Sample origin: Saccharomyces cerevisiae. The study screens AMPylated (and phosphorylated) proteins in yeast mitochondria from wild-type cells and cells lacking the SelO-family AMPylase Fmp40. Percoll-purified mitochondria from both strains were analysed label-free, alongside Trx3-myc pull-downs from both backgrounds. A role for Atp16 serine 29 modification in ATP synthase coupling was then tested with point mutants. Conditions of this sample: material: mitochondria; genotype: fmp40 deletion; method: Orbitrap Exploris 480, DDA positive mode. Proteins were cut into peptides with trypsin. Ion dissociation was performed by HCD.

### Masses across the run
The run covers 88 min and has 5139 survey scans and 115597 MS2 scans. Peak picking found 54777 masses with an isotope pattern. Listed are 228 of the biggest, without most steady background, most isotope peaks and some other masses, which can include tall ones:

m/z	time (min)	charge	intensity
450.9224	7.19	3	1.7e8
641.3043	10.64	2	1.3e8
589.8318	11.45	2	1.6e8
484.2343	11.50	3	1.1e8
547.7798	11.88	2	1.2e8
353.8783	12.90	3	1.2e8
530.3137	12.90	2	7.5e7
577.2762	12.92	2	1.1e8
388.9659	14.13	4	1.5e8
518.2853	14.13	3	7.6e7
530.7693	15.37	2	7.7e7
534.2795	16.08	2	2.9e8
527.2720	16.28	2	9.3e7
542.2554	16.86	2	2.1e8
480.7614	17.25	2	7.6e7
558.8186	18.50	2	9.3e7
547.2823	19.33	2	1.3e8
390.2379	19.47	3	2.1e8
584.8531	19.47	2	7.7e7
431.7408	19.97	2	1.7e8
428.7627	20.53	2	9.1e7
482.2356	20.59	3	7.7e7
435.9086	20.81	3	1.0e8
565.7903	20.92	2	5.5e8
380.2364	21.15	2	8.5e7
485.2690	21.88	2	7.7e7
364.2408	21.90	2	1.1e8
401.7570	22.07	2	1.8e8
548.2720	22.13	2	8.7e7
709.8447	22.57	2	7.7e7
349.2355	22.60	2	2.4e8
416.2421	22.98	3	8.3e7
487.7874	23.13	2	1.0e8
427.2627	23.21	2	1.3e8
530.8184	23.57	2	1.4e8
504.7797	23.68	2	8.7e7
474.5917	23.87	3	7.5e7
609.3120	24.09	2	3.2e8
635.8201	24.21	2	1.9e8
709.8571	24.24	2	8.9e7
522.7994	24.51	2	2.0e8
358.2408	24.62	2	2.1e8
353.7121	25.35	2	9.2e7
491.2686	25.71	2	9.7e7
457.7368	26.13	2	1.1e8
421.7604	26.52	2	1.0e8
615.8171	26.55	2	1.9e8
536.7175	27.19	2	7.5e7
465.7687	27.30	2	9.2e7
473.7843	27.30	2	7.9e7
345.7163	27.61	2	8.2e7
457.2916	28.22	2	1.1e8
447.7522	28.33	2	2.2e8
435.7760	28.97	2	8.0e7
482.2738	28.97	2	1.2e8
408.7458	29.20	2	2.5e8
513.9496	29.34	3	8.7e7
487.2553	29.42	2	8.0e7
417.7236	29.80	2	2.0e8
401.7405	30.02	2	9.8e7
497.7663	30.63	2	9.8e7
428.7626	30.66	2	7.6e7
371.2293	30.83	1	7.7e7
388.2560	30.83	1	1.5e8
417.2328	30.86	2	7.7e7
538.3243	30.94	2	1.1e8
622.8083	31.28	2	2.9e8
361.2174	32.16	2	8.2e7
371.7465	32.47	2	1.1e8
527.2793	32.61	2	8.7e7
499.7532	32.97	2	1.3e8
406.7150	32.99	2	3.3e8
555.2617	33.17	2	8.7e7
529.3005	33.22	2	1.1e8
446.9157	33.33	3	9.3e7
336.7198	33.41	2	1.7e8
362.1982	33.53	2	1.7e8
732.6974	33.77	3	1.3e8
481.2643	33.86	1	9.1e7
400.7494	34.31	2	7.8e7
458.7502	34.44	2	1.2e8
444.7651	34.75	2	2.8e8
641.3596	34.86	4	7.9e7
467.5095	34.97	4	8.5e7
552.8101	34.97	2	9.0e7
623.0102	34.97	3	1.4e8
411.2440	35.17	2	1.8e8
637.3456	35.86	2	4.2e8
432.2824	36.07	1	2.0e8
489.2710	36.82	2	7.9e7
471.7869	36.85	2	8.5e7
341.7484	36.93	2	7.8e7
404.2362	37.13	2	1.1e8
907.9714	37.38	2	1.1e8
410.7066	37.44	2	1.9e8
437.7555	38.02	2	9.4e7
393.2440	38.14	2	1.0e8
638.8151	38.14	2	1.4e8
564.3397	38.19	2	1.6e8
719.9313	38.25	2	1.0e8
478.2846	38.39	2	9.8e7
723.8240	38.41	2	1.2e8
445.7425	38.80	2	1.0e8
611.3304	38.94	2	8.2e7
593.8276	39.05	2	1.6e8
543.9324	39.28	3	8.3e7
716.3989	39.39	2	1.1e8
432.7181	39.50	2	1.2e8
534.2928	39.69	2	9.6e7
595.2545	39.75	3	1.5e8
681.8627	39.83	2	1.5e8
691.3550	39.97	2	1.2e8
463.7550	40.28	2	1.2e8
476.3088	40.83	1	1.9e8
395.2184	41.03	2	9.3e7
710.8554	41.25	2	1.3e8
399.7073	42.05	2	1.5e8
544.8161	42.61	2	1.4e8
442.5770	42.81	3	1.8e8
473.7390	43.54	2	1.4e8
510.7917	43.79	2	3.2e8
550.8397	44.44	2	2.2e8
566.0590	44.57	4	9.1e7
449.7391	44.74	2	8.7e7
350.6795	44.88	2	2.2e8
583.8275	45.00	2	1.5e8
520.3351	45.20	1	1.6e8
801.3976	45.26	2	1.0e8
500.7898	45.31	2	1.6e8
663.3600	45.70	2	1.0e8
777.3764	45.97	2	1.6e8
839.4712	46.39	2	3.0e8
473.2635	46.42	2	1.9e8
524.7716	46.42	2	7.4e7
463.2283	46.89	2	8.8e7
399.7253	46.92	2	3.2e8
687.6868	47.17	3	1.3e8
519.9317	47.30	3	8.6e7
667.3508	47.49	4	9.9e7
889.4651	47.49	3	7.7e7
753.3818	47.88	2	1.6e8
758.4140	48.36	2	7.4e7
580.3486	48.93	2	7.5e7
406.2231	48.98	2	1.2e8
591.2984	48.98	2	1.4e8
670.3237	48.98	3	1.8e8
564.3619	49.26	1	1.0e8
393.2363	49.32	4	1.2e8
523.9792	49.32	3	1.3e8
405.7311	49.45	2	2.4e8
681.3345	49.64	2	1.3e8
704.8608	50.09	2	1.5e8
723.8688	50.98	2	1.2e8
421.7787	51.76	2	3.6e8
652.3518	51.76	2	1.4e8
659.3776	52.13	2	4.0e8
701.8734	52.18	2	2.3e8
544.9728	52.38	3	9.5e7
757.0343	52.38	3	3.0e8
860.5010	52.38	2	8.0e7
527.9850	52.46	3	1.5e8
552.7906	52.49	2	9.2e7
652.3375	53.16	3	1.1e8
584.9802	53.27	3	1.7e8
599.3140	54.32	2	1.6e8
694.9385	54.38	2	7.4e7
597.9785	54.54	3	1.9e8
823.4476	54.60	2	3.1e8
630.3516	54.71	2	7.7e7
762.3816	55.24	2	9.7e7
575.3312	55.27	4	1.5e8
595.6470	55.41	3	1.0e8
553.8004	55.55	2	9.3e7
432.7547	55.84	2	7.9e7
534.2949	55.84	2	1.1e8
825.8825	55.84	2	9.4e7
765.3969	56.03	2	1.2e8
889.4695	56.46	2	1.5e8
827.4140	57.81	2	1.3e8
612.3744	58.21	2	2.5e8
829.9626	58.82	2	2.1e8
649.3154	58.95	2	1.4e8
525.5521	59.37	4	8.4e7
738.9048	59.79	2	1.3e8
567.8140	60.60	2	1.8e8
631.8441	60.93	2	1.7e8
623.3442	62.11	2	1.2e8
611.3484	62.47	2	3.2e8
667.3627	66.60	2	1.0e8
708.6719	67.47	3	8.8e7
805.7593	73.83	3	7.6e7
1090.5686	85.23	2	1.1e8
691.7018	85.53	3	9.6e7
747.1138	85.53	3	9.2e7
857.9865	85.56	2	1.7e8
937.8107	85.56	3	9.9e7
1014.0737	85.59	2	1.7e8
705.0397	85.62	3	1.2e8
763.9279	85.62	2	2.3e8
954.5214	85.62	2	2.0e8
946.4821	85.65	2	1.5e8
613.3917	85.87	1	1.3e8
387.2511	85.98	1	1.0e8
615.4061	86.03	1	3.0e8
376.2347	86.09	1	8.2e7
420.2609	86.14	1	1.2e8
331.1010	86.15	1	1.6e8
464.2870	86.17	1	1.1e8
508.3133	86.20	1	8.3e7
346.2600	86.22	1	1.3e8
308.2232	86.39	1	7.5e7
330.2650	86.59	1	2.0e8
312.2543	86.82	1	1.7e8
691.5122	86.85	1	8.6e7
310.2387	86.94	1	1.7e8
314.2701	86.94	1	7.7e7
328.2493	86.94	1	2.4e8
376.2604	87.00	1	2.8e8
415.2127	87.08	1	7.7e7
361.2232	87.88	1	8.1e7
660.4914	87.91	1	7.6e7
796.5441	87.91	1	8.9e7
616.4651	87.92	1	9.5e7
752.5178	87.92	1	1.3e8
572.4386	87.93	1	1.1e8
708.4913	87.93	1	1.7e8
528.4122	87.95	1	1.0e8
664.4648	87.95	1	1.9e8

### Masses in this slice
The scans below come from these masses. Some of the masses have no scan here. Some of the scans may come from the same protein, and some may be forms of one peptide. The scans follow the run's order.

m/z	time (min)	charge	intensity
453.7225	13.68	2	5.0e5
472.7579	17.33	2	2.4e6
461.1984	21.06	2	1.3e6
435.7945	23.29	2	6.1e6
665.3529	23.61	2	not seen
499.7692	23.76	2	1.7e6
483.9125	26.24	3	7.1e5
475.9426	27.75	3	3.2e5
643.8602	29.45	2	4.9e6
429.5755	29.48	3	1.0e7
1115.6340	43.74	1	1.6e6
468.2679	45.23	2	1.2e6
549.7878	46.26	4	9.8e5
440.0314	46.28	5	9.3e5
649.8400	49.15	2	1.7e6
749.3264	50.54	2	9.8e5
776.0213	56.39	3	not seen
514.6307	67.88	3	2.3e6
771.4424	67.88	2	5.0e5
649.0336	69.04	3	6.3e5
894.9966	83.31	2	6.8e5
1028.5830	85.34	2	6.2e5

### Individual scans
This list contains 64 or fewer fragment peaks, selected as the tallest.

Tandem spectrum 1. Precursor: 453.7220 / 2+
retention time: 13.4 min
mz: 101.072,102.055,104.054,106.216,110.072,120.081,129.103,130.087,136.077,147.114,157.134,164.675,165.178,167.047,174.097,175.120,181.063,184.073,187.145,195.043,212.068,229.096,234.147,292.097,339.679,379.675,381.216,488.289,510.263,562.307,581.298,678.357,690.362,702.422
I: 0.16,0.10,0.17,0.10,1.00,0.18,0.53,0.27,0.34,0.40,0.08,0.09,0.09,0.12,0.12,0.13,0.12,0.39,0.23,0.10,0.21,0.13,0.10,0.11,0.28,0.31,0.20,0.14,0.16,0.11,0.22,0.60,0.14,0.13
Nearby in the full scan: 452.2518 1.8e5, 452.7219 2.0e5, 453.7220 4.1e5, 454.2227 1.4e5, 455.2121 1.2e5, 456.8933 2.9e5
Proposed sequence: NNPAESFK, very strong, 99%
Source protein: Small ribosomal subunit protein bS21m (MRP21, P38175)
Interpreted peaks: imm E = 102.055 | imm F = 120.081 | y1-H2O = 129.103 | y1-NH3 = 130.087 | y1 = 147.114 | b2-NH3 = 212.068 | b2 = 229.096 | y6^2 = 339.679 | y3 = 381.216 | y4 = 510.263 | y5 = 581.298 | y6 = 678.357

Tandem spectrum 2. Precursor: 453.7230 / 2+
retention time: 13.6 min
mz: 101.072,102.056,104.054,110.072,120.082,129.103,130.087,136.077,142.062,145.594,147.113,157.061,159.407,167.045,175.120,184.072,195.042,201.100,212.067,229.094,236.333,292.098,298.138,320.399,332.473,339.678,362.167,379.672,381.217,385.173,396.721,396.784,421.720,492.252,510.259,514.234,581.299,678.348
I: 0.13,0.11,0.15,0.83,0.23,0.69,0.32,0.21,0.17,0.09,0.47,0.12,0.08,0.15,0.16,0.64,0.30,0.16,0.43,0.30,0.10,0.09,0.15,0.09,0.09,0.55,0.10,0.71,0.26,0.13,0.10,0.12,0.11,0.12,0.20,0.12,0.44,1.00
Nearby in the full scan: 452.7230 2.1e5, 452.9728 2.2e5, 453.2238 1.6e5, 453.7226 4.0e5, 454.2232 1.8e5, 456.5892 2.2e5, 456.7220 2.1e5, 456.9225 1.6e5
The same precursor as scan 1 and at about the same time. Recurring here: that scan's b2, y1, y3, y4, y5, y6 and y6^2.
Proposed sequence: NNPAESFK, very strong, 99%
Source protein: Small ribosomal subunit protein bS21m (MRP21, P38175)
Interpreted peaks: imm E = 102.056 | imm F = 120.082 | y1-H2O = 129.103 | y1-NH3 = 130.087 | y1 = 147.113 | a2 = 201.100 | b2-NH3 = 212.067 | b2 = 229.094 | y6^2 = 339.678 | y3 = 381.217 | int(PAES) = 385.173 | y4-H2O = 492.252 | y4 = 510.259 | y5 = 581.299 | y6 = 678.348

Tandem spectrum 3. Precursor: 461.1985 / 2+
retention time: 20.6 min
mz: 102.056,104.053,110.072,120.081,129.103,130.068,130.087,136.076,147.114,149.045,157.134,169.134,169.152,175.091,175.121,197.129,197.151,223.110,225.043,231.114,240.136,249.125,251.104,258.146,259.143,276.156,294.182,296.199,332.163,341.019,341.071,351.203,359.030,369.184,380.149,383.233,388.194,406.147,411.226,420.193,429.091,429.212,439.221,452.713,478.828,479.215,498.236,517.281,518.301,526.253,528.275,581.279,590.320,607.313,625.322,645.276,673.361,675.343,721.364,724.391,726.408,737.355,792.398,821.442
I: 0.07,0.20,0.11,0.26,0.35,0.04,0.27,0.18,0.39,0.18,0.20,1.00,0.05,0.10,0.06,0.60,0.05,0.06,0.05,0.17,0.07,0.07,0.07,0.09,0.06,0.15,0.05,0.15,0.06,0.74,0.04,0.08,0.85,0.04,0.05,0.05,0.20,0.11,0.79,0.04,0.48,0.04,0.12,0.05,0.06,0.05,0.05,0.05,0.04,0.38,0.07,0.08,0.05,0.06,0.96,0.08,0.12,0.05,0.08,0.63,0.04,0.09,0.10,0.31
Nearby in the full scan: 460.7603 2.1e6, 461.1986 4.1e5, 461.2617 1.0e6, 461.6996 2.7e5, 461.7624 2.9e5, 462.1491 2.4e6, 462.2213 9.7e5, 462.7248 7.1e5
Proposed sequence: EFM[Oxidation]M[Oxidation]GFK, strong, 90%
Source protein: Small ribosomal subunit protein bS21m (MRP21, P38175)
Interpreted peaks: a1 = 102.056 | imm M = 104.053 | imm F = 120.081 | y1-H2O = 129.103 | y1-NH3 = 130.087 | y1 = 147.114 | a2 = 249.125 | y2 = 294.182 | y3 = 351.203 | b3-H2O = 406.147 | y4 = 498.236 | y5-CH4SO = 581.279 | y5 = 645.276
Probable second peptide in the scan: VPVVSYEK, 2+, precursor 460.76. Ions: b2 = 197.129 | y2 = 276.156 | b3 = 296.199 | y3 = 439.221 | y4 = 526.253 | y5 = 625.322 | y6 = 724.391 | y7 = 821.442

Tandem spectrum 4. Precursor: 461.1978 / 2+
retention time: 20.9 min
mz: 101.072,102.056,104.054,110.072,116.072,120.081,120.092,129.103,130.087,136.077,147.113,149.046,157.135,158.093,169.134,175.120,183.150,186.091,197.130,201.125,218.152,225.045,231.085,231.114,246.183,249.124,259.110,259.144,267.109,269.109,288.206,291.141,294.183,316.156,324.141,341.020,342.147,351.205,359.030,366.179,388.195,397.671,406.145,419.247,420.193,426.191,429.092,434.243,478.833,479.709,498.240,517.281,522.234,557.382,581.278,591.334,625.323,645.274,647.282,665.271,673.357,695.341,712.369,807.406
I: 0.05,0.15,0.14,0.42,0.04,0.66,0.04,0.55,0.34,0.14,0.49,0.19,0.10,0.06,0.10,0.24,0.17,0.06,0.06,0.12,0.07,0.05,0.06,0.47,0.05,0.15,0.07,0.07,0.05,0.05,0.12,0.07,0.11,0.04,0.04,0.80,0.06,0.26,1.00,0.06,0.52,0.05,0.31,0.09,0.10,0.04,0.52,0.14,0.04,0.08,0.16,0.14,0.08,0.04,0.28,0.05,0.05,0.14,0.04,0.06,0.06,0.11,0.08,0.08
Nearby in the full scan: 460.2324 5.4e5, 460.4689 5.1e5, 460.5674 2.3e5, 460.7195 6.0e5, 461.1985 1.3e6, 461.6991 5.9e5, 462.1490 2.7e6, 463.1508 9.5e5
Same precursor as scan 3 and at about the same time. The peaks in common include that scan's y1, y2, y3, y4 and y5.
Proposed sequence: EFM[Oxidation]M[Oxidation]GFK, very strong, 99%
Source protein: Small ribosomal subunit protein bS21m (MRP21, P38175)
Interpreted peaks: a1 = 102.056 | imm M = 104.054 | imm F = 120.081 | y1-H2O = 129.103 | y1-NH3 = 130.087 | y1 = 147.113 | a2 = 249.124 | b2-H2O = 259.110 | y2 = 294.183 | y3 = 351.205 | b3-H2O = 406.145 | y4-CH4SO = 434.243 | y4 = 498.240 | y5-CH4SO = 581.278 | y5 = 645.274

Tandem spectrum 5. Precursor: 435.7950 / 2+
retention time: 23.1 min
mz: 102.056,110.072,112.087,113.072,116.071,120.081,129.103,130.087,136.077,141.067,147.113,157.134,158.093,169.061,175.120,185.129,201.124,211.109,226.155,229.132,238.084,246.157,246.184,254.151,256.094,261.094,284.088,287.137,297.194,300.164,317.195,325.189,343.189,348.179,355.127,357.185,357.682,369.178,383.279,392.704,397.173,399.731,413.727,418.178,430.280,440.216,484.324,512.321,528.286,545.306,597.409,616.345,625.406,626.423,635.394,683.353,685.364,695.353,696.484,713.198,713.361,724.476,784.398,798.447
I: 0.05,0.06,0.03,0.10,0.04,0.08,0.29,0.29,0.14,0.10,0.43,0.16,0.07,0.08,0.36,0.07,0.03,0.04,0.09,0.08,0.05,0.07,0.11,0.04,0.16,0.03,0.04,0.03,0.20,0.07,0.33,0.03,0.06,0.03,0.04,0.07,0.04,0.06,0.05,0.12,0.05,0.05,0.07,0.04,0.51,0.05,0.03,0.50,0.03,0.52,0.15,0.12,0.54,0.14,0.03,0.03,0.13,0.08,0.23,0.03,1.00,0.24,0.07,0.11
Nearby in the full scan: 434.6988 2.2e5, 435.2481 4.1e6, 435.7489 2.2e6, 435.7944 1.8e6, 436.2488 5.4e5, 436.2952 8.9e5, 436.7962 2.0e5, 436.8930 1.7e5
Proposed sequence: RLIEIVK, strong, 90%
Source protein: Small ribosomal subunit protein bS21m (MRP21, P38175) (or a close relative)
Interpreted peaks: imm E = 102.056 | imm R-NH3 = 112.087 | y1-H2O = 129.103 | y1-NH3 = 130.087 | y1 = 147.113 | y2 = 246.184 | b3 = 383.279 | a4 = 484.324 | b4 = 512.321 | a5 = 597.409 | b5 = 625.406 | a6 = 696.484 | b6 = 724.476

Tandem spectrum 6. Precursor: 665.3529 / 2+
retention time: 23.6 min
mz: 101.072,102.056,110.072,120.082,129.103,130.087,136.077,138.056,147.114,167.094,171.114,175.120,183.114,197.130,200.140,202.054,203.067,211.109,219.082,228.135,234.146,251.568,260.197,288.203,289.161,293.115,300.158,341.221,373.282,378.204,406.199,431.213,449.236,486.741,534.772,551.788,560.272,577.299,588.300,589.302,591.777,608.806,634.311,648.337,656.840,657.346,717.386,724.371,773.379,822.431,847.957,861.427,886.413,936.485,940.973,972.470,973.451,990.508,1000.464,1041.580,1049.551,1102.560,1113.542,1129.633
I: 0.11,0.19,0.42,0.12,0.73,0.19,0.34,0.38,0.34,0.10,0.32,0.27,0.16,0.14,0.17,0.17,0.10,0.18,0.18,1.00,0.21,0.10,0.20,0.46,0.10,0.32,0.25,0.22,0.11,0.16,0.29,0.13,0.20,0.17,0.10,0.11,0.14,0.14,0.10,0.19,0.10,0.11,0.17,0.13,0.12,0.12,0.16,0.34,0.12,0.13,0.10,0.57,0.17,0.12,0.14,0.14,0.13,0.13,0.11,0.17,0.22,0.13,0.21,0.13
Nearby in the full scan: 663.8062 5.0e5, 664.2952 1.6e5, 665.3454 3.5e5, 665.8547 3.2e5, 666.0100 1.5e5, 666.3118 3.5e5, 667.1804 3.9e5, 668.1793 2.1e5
Proposed sequence: LNLQHFQAGSSK, very strong, 99%
Source protein: Mitochondrial RNA-splicing protein MRS1 (MRS1, P07266)
Interpreted peaks: imm Q = 101.072 | imm H = 110.072 | imm F = 120.082 | y1-H2O = 129.103 | y1-NH3 = 130.087 | y1 = 147.114 | a2 = 200.140 | b2-NH3 = 211.109 | b2 = 228.135 | y2 = 234.146 | b3 = 341.221 | y4 = 378.204 | y8^2 = 431.213 | y5 = 449.236 | y9-NH3^2 = 486.741 | y10^2 = 551.788 | y6-NH3 = 560.272 | y6 = 577.299 | b5-NH3 = 589.302 | y11^2 = 608.806 | precursor-NH3^2 = 656.840 | precursor-NH3^2 iso1 = 657.346 | y7 = 724.371 | y8 = 861.427 | y9-NH3 = 972.470 | y10 = 1102.560

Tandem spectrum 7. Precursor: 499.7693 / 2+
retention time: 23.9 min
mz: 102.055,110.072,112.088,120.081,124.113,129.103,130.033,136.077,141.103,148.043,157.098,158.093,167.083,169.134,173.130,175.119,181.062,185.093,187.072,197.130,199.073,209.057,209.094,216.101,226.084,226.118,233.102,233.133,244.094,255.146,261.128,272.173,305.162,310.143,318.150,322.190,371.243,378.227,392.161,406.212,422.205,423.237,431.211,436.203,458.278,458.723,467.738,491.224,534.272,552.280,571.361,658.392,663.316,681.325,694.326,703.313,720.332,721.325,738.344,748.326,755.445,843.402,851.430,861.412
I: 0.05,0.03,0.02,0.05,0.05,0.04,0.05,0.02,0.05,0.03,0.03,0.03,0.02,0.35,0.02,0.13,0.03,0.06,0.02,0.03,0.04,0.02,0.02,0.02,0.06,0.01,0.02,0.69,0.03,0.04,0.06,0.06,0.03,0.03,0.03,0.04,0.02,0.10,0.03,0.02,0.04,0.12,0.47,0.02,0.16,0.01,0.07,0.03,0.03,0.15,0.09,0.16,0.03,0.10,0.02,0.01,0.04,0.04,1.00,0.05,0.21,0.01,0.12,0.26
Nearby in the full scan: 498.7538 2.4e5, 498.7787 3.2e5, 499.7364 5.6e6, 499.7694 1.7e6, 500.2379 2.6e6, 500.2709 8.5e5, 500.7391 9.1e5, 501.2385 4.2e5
Proposed sequence: ENPSISVPR, very strong, 99%
Source protein: Mitochondrial RNA-splicing protein MRS1 (MRS1, P07266)
Interpreted peaks: a1 = 102.055 | imm R-NH3 = 112.088 | y1-NH3 = 158.093 | y1 = 175.119 | a2 = 216.101 | b2-H2O = 226.084 | b2 = 244.094 | y2-NH3 = 255.146 | y2 = 272.173 | y3 = 371.243 | y7^2 = 378.227 | y4 = 458.278 | y5 = 571.361 | y6 = 658.392 | y7 = 755.445

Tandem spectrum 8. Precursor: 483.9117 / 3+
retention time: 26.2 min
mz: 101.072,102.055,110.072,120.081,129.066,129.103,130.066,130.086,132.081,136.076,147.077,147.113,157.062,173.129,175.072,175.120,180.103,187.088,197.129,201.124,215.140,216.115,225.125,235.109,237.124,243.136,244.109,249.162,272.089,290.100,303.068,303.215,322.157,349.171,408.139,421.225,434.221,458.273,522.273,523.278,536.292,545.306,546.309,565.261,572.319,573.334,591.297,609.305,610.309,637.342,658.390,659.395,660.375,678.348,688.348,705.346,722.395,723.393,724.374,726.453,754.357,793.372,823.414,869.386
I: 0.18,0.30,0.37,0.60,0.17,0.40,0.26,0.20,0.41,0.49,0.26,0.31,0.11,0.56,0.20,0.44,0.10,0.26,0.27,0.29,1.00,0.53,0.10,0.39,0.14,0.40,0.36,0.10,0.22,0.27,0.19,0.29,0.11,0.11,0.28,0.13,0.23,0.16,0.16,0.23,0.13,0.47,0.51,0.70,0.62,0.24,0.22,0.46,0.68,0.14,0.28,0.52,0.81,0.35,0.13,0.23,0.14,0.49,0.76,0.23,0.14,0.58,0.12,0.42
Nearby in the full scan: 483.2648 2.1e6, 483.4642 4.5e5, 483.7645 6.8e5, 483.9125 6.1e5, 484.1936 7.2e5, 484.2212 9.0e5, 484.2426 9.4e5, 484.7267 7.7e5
Proposed sequence: IM[Oxidation]FENNIPGDKR, strong, 90%
Source protein: Small ribosomal subunit protein bS21m (MRP21, P38175)
Interpreted peaks: imm E = 102.055 | imm F = 120.081 | y1 = 175.120 | b2-CH4SO = 197.129 | y2 = 303.215 | y5 = 572.319
Probable second peptide in the scan: SSDIMQMR, 2+, precursor 484.22. Ions: b2 = 175.072 | b3 = 290.100 | y3 = 434.221 | y4 = 565.261 | y6 = 793.372

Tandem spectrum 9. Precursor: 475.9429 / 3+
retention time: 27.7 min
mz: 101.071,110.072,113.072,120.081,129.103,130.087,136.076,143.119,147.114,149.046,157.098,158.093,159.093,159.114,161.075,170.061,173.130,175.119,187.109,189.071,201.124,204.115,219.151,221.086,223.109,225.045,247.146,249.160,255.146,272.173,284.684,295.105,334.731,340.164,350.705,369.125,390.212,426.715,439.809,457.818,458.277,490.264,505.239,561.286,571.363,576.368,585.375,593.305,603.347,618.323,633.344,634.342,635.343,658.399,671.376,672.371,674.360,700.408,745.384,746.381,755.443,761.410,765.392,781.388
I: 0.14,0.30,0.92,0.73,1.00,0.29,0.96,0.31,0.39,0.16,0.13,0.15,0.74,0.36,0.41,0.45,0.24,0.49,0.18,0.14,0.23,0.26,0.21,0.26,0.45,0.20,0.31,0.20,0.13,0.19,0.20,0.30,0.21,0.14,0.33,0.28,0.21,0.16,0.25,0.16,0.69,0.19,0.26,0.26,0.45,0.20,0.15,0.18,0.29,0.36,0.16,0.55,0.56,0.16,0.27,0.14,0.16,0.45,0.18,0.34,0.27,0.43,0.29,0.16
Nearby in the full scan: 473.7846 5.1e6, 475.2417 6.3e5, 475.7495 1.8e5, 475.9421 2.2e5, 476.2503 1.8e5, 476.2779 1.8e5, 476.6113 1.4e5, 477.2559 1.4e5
Against scan 7, this peptide measures about 427.28 Da heavier. Recurring here: scan 7's y1, y2, y4, y5, y6 and y7. Shifted by that mass: scan 7's b2 to 671.376 (b6 here).
Proposed sequence: VSLKENPSISVPR, very strong, 99%
Source protein: Mitochondrial RNA-splicing protein MRS1 (MRS1, P07266)
Interpreted peaks: y1-NH3 = 158.093 | a2 = 159.114 | y1 = 175.119 | b2 = 187.109 | y2-NH3 = 255.146 | y2 = 272.173 | y4 = 458.277 | y5 = 571.363 | y6 = 658.399 | b6 = 671.376 | y7 = 755.443

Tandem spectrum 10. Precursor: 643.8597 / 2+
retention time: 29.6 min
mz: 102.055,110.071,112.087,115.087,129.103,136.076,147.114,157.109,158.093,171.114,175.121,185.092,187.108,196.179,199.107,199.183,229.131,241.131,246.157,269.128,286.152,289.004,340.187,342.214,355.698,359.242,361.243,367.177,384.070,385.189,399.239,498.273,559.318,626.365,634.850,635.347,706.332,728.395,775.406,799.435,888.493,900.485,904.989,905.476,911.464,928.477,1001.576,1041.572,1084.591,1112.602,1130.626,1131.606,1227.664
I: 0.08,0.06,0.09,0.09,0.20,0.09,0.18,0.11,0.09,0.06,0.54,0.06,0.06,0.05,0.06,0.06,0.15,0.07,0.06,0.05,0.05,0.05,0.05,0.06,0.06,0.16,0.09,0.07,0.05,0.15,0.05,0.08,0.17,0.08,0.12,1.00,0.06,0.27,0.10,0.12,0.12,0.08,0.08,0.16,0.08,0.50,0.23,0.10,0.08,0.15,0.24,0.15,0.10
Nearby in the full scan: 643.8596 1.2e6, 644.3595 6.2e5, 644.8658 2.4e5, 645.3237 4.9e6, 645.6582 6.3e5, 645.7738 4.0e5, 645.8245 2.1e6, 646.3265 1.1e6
Proposed sequence: RELLSEAEIAR, very strong, 99%
Source protein: Small ribosomal subunit protein bS21m (MRP21, P38175)
Interpreted peaks: imm E = 102.055 | imm R-NH3 = 112.087 | y1-H2O = 157.109 | y1-NH3 = 158.093 | y1 = 175.121 | y2-NH3 = 229.131 | y2 = 246.157 | b2-NH3 = 269.128 | b2 = 286.152 | y3-NH3 = 342.214 | b6-H2O^2 = 355.698 | y3 = 359.242 | b3 = 399.239 | y5 = 559.318 | precursor-H2O^2 = 634.850 | precursor-NH3^2 = 635.347 | b6 = 728.395 | y7 = 775.406 | b7 = 799.435 | y8 = 888.493 | a8 = 900.485 | b8-NH3 = 911.464 | b8 = 928.477 | y9 = 1001.576 | b9 = 1041.572 | b10 = 1112.602 | y10 = 1130.626

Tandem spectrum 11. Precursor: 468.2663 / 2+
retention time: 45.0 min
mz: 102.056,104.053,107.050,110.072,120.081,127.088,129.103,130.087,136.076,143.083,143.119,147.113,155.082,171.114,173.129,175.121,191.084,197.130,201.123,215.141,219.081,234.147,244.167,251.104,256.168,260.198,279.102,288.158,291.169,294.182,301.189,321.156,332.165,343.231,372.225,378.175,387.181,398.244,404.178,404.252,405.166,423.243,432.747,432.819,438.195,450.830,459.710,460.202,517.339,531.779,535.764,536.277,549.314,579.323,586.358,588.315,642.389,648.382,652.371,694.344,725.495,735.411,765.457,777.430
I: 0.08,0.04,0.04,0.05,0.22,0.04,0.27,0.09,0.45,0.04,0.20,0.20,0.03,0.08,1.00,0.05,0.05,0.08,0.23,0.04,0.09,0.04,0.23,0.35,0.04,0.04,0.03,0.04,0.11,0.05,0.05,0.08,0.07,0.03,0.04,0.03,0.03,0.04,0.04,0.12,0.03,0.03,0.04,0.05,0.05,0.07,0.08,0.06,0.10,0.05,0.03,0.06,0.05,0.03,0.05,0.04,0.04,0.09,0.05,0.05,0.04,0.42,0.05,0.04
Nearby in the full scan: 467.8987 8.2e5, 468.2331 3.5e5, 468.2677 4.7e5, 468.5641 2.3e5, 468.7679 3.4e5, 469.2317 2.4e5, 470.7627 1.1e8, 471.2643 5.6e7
Proposed sequence: SLSMILGSK, very strong, 99%
Source protein: Mitochondrial RNA-splicing protein MRS1 (MRS1, P07266)
Interpreted peaks: imm M = 104.053 | y1-H2O = 129.103 | y1-NH3 = 130.087 | y1 = 147.113 | a2 = 173.129 | b2 = 201.123 | y2 = 234.147 | b3 = 288.158 | y3 = 291.169 | int(LSM) = 332.165 | y4 = 404.252 | y5 = 517.339 | y6 = 648.382 | y7 = 735.411

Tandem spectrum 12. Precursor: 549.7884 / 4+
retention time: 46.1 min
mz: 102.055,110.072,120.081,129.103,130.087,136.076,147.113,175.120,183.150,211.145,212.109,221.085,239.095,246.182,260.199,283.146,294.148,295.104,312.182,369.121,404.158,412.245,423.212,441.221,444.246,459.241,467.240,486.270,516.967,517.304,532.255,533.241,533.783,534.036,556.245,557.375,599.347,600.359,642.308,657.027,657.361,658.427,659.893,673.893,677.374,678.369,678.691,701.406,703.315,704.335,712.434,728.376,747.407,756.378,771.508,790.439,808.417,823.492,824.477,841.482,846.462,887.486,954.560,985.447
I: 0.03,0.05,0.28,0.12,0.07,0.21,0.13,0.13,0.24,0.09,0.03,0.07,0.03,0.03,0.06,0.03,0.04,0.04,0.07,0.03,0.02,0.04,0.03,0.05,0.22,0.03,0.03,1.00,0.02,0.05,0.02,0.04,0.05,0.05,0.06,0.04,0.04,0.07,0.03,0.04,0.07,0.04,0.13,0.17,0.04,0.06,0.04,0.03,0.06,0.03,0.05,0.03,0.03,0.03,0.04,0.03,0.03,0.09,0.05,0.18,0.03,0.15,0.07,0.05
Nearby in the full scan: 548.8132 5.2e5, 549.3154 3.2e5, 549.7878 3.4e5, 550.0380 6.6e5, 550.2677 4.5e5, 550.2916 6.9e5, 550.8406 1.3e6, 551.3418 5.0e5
Proposed sequence: YFRPIIVRPGFM[Oxidation]FDEHR, very strong, 99%
Source protein: MIOREX complex component 2 (COQ11, Q05892)
Interpreted peaks: imm E = 102.055 | imm H = 110.072 | imm F = 120.081 | imm Y = 136.076 | y1 = 175.120 | y3-H2O^2 = 212.109 | a2 = 283.146 | y2 = 312.182 | y3-H2O = 423.212 | y3 = 441.221 | b3 = 467.240 | precursor-CH4SO^4 = 533.783 | precursor-CH4SO^4 iso1 = 534.036 | y4 = 556.245 | b10^2 = 600.359 | b11^2 = 673.893 | b5 = 677.374 | y16^3 = 678.369 | y5 = 703.315 | b12^2 = 747.407 | y13-NH3^2 = 808.417

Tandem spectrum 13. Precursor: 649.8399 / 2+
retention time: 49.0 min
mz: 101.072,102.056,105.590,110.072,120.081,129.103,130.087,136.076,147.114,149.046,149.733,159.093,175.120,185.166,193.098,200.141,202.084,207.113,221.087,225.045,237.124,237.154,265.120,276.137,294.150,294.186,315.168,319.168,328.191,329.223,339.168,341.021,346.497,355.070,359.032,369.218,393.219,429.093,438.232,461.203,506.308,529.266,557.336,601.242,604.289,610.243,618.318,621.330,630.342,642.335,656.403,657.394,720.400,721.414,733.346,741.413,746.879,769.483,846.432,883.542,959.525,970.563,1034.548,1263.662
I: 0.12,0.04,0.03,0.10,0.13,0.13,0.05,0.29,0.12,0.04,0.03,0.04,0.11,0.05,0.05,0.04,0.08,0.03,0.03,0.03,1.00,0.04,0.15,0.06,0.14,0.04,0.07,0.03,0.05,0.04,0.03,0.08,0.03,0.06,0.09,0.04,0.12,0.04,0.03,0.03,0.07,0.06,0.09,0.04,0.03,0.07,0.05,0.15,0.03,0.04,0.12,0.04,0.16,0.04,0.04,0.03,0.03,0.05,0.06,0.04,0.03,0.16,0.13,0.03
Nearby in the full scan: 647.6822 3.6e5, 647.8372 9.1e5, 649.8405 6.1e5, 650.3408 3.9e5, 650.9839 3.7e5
Proposed sequence: TYSNLVDIVM[Oxidation]K, very strong, 99%
Source protein: Mitochondrial RNA-splicing protein MRS1 (MRS1, P07266)
Interpreted peaks: y1-H2O = 129.103 | y1-NH3 = 130.087 | imm Y = 136.076 | y1 = 147.114 | int(SN) = 202.084 | a2 = 237.124 | b2 = 265.120 | y2-H2O = 276.137 | y2 = 294.150 | int(SNL) = 315.168 | int(LVD) = 328.191 | y3-CH4SO = 329.223 | y3 = 393.219 | y4 = 506.308 | y5-CH4SO = 557.336 | y5 = 621.330 | y6-CH4SO = 656.403 | y6 = 720.400 | y7-CH4SO = 769.483 | y9-CH4SO = 970.563 | y9 = 1034.548

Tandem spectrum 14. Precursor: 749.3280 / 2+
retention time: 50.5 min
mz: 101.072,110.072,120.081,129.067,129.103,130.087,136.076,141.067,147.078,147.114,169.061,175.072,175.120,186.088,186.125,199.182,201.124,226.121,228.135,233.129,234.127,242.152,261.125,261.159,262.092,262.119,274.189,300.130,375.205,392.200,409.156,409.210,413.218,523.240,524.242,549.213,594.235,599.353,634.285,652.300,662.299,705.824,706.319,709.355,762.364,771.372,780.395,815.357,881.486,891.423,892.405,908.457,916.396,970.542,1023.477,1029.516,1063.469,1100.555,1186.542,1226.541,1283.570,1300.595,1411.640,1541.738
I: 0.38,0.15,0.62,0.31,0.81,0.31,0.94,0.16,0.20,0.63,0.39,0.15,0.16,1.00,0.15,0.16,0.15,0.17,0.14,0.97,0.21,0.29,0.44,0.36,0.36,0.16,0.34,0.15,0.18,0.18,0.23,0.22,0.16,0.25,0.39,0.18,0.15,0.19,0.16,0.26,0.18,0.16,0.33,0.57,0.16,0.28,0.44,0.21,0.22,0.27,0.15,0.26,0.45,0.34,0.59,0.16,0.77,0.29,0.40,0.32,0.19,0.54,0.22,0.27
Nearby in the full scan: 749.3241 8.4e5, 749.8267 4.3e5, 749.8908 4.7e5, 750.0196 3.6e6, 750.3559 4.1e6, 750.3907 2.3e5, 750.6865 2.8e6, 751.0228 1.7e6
Proposed sequence: SSPYFTYEMMNK, very strong, 99%
Source protein: MIOREX complex component 2 (COQ11, Q05892)
Interpreted peaks: imm F = 120.081 | y1-H2O = 129.103 | y1-NH3 = 130.087 | imm Y = 136.076 | a2 = 147.078 | y1 = 147.114 | b2 = 175.072 | y2 = 261.159 | y3 = 392.200 | y4 = 523.240 | y5-H2O = 634.285 | y10^2 = 662.299 | y11^2 = 705.824 | y6 = 815.357 | y7 = 916.396 | y8 = 1063.469 | y9 = 1226.541

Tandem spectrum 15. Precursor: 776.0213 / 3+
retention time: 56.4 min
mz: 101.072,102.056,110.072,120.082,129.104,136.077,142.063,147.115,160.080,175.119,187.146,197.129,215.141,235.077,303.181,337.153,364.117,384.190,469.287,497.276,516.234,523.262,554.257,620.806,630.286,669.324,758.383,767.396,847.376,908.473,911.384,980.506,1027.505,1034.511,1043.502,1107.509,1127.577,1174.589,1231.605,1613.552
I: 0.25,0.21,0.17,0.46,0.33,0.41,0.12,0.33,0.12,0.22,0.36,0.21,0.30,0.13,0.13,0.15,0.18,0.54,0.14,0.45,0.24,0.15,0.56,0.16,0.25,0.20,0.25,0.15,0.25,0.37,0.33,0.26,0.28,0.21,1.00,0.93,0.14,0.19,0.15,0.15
Proposed sequence: TDNADILSM[Oxidation]EIPVDMM[Oxidation]QSAGR, weak, 55%; or TDNADILSM[Oxidation]EIPVDM[Oxidation]MQSAGR, very weak, 35%
Localization is not certain.
Source protein: Small ribosomal subunit protein bS21m (MRP21, P38175)
Interpreted peaks, taking the likeliest candidate: imm Q = 101.072 | imm E = 102.056 | y1 = 175.119 | y3 = 303.181 | y10^2 = 554.257 | b6 = 630.286 | y8 = 911.384 | y10-CH4SO = 1043.502 | y10 = 1107.509

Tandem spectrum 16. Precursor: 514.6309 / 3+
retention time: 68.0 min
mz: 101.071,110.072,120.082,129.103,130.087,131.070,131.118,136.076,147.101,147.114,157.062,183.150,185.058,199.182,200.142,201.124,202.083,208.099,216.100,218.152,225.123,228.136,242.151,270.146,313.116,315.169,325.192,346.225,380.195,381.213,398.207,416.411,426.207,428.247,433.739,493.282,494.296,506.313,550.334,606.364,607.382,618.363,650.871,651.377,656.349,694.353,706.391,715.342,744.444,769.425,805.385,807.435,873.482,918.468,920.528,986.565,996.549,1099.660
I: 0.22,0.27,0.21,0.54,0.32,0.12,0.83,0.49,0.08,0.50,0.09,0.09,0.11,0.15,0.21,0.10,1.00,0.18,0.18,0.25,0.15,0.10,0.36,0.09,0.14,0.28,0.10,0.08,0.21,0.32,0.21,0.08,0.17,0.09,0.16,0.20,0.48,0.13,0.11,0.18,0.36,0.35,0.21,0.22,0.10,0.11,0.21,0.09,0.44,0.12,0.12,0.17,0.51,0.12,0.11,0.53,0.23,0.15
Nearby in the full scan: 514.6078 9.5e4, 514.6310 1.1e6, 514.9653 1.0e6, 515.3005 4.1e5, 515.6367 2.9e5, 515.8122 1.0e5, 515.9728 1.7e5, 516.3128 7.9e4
Proposed sequence: LQSNILEHLLYAK, very strong, 99%
Source protein: Mitochondrial RNA-splicing protein MRS1 (MRS1, P07266)
Interpreted peaks: imm Q = 101.071 | imm H = 110.072 | y1-H2O = 129.103 | y1-NH3 = 130.087 | imm Y = 136.076 | y1 = 147.114 | y2-H2O = 200.142 | y2-NH3 = 201.124 | int(SN) = 202.083 | int(QS) = 216.100 | y2 = 218.152 | b2-NH3 = 225.123 | int(NI) = 228.136 | b2 = 242.151 | int(SNI) = 315.169 | int(LEH) = 380.195 | y3 = 381.213 | b4-NH3 = 426.207 | y7-H2O^2 = 428.247 | int(ILEH) = 493.282 | y4 = 494.296 | y9^2 = 550.334 | y5 = 607.382 | y11^2 = 650.871 | b6-H2O = 651.377 | y12-NH3^2 = 706.391 | y6 = 744.444 | y7 = 873.482 | b8-NH3 = 918.468 | y8 = 986.565 | y9 = 1099.660

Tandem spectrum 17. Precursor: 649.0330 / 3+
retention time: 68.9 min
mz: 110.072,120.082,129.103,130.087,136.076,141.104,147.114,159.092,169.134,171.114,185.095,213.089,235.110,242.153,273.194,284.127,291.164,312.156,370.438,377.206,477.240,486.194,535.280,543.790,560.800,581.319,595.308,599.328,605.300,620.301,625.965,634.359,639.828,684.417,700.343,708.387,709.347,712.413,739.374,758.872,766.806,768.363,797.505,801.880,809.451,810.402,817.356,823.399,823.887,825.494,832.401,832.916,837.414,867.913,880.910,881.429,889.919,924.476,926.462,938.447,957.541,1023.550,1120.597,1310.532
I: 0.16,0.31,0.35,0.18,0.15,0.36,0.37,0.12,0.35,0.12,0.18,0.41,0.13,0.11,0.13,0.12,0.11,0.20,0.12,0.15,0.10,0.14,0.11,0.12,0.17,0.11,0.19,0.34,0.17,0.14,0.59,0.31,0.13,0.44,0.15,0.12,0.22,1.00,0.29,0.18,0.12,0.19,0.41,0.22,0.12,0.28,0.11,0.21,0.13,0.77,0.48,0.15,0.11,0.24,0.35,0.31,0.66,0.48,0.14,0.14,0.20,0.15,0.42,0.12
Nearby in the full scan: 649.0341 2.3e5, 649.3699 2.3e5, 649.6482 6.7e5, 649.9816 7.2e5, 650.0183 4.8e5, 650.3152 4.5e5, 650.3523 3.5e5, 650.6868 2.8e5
Proposed sequence: RQNISLLPVDTLFATEK, very strong, 99%
Source protein: Mitochondrial RNA-splicing protein MRS1 (MRS1, P07266)
Interpreted peaks: imm F = 120.082 | y1-H2O = 129.103 | y1-NH3 = 130.087 | y1 = 147.114 | b5-H2O^2 = 291.164 | int(PVD) = 312.156 | y3 = 377.206 | int(DTLF) = 477.240 | y10^2 = 560.800 | b5-H2O = 581.319 | y5 = 595.308 | b5 = 599.328 | a6 = 684.417 | y6 = 708.387 | b6 = 712.413 | a7 = 797.505 | y7 = 809.451 | b7 = 825.494 | y8 = 924.476 | y9 = 1023.550 | y10 = 1120.597

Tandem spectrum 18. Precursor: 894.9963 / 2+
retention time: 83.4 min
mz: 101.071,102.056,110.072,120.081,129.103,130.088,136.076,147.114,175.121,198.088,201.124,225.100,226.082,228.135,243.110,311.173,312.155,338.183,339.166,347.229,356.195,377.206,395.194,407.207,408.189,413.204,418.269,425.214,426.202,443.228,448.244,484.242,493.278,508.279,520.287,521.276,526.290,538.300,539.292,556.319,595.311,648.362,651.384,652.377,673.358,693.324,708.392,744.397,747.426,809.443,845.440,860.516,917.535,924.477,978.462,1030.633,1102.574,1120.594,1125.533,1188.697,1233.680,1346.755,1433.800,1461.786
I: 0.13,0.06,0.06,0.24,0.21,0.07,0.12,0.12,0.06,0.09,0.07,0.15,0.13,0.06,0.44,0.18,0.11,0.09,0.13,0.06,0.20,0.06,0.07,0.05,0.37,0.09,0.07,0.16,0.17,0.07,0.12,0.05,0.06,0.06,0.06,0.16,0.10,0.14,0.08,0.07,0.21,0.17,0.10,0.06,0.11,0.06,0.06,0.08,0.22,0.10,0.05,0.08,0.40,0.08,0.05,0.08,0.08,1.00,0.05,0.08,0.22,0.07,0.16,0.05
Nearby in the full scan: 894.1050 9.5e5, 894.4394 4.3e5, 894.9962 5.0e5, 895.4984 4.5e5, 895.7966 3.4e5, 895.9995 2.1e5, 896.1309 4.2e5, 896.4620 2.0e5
Compared with scan 17, this peptide measures about 156.10 Da lighter. Recurring here: that scan's y1, y3, y5, y6, y7, y8 and y10. Shifted by that mass: that scan's b5 to 443.228 (b4 here), b6 to 556.319 (b5 here).
Proposed sequence: QNISLLPVDTLFATEK, very strong, 99%
Source protein: Mitochondrial RNA-splicing protein MRS1 (MRS1, P07266)
Interpreted peaks: a1 = 101.071 | imm E = 102.056 | imm F = 120.081 | y1-H2O = 129.103 | y1-NH3 = 130.088 | y1 = 147.114 | int(IS) = 201.124 | b2-H2O = 225.100 | b2-NH3 = 226.082 | int(NI) = 228.135 | b2 = 243.110 | int(PVD) = 312.155 | b3-H2O = 338.183 | b3-NH3 = 339.166 | b3 = 356.195 | y3 = 377.206 | int(PVDT) = 413.204 | b4-H2O = 425.214 | b4-NH3 = 426.202 | b4 = 443.228 | y4 = 448.244 | int(PVDTL) = 526.290 | b5-H2O = 538.300 | b5-NH3 = 539.292 | b5 = 556.319 | y5 = 595.311 | b6-H2O = 651.384 | b6-NH3 = 652.377 | int(PVDTLF) = 673.358 | y6 = 708.392 | y7 = 809.443 | y8 = 924.477 | y10-H2O = 1102.574 | y10 = 1120.594 | y11 = 1233.680 | y12 = 1346.755 | y13 = 1433.800

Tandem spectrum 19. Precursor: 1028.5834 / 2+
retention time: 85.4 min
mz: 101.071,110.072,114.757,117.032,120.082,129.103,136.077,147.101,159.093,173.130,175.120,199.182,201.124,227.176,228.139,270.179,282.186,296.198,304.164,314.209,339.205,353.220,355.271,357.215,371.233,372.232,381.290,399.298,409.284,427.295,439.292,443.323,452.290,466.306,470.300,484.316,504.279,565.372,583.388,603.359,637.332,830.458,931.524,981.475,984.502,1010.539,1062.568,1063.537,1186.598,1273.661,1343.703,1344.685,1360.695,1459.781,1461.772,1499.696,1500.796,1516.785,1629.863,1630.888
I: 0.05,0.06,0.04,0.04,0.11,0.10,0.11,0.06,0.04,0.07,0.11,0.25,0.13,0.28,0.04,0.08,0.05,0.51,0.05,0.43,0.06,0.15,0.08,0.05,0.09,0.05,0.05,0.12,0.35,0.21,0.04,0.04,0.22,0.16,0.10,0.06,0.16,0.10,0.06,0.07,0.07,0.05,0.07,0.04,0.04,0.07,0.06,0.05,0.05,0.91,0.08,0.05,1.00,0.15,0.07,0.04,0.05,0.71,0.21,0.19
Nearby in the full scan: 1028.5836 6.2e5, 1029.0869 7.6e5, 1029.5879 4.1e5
Proposed sequence: IISILGVSPNMTNLVSIER, very strong, 99%
Source protein: Mitochondrial RNA-splicing protein MRS1 (MRS1, P07266)
Interpreted peaks: int(IS-CO) = 173.130 | y1 = 175.120 | a2 = 199.182 | int(IS) = 201.124 | b2 = 227.176 | b3-H2O = 296.198 | y2 = 304.164 | b3 = 314.209 | int(LGVS) = 357.215 | int(SILG) = 371.233 | a4 = 399.298 | b4-H2O = 409.284 | b4 = 427.295 | y4 = 504.279 | y11^2 = 637.332 | y8 = 931.524 | y9 = 1062.568 | y11 = 1273.661 | y12 = 1360.695 | y14 = 1516.785 | y15 = 1629.863

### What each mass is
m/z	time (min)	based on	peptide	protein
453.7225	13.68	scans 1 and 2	NNPAESFK	MRP21
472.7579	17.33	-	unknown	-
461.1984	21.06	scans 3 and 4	EFM[Oxidation]M[Oxidation]GFK	MRP21
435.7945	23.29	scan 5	RLIEIVK	MRP21 (or a close relative)
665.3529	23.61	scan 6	LNLQHFQAGSSK	MRS1
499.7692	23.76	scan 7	ENPSISVPR	MRS1
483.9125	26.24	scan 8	IM[Oxidation]FENNIPGDKR	MRP21
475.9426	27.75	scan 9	VSLKENPSISVPR	MRS1
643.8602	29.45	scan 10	RELLSEAEIAR	MRP21
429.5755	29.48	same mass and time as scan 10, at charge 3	RELLSEAEIAR	MRP21
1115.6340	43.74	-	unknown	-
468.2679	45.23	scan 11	SLSMILGSK	MRS1
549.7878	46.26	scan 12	YFRPIIVRPGFM[Oxidation]FDEHR	COQ11
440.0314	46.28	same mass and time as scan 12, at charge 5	YFRPIIVRPGFM[Oxidation]FDEHR	COQ11
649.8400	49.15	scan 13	TYSNLVDIVM[Oxidation]K	MRS1
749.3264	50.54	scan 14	SSPYFTYEMMNK	COQ11
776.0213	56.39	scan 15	TDNADILSM[Oxidation]EIPVDMM[Oxidation]QSAGR (site uncertain)	MRP21
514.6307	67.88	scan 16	LQSNILEHLLYAK	MRS1
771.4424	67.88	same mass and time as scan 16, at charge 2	LQSNILEHLLYAK	MRS1
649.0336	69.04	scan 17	RQNISLLPVDTLFATEK	MRS1
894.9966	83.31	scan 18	QNISLLPVDTLFATEK	MRS1
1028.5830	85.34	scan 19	IISILGVSPNMTNLVSIER	MRS1

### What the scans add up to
- Scans 1, 2, 3, 4, 5, 8, 10 and 15: 6 peptides of Small ribosomal subunit protein bS21m (MRP21, P38175). These scans cover residues 56-76, 80-90, 111-118, 123-134 and 157-170 of its 177 residues. 1 of the peptides could also come from a close relative.
- Scans 6, 7, 9, 11, 13, 16, 17, 18 and 19: 9 peptides of Mitochondrial RNA-splicing protein MRS1 (MRS1, P07266). These scans cover residues 28-36, 115-150, 162-174, 211-223, 313-323 and 345-356 of its 363 residues.
- Scans 12 and 14: 2 peptides of MIOREX complex component 2 (COQ11, Q05892). These scans cover residues 118-129 and 192-208 of its 277 residues.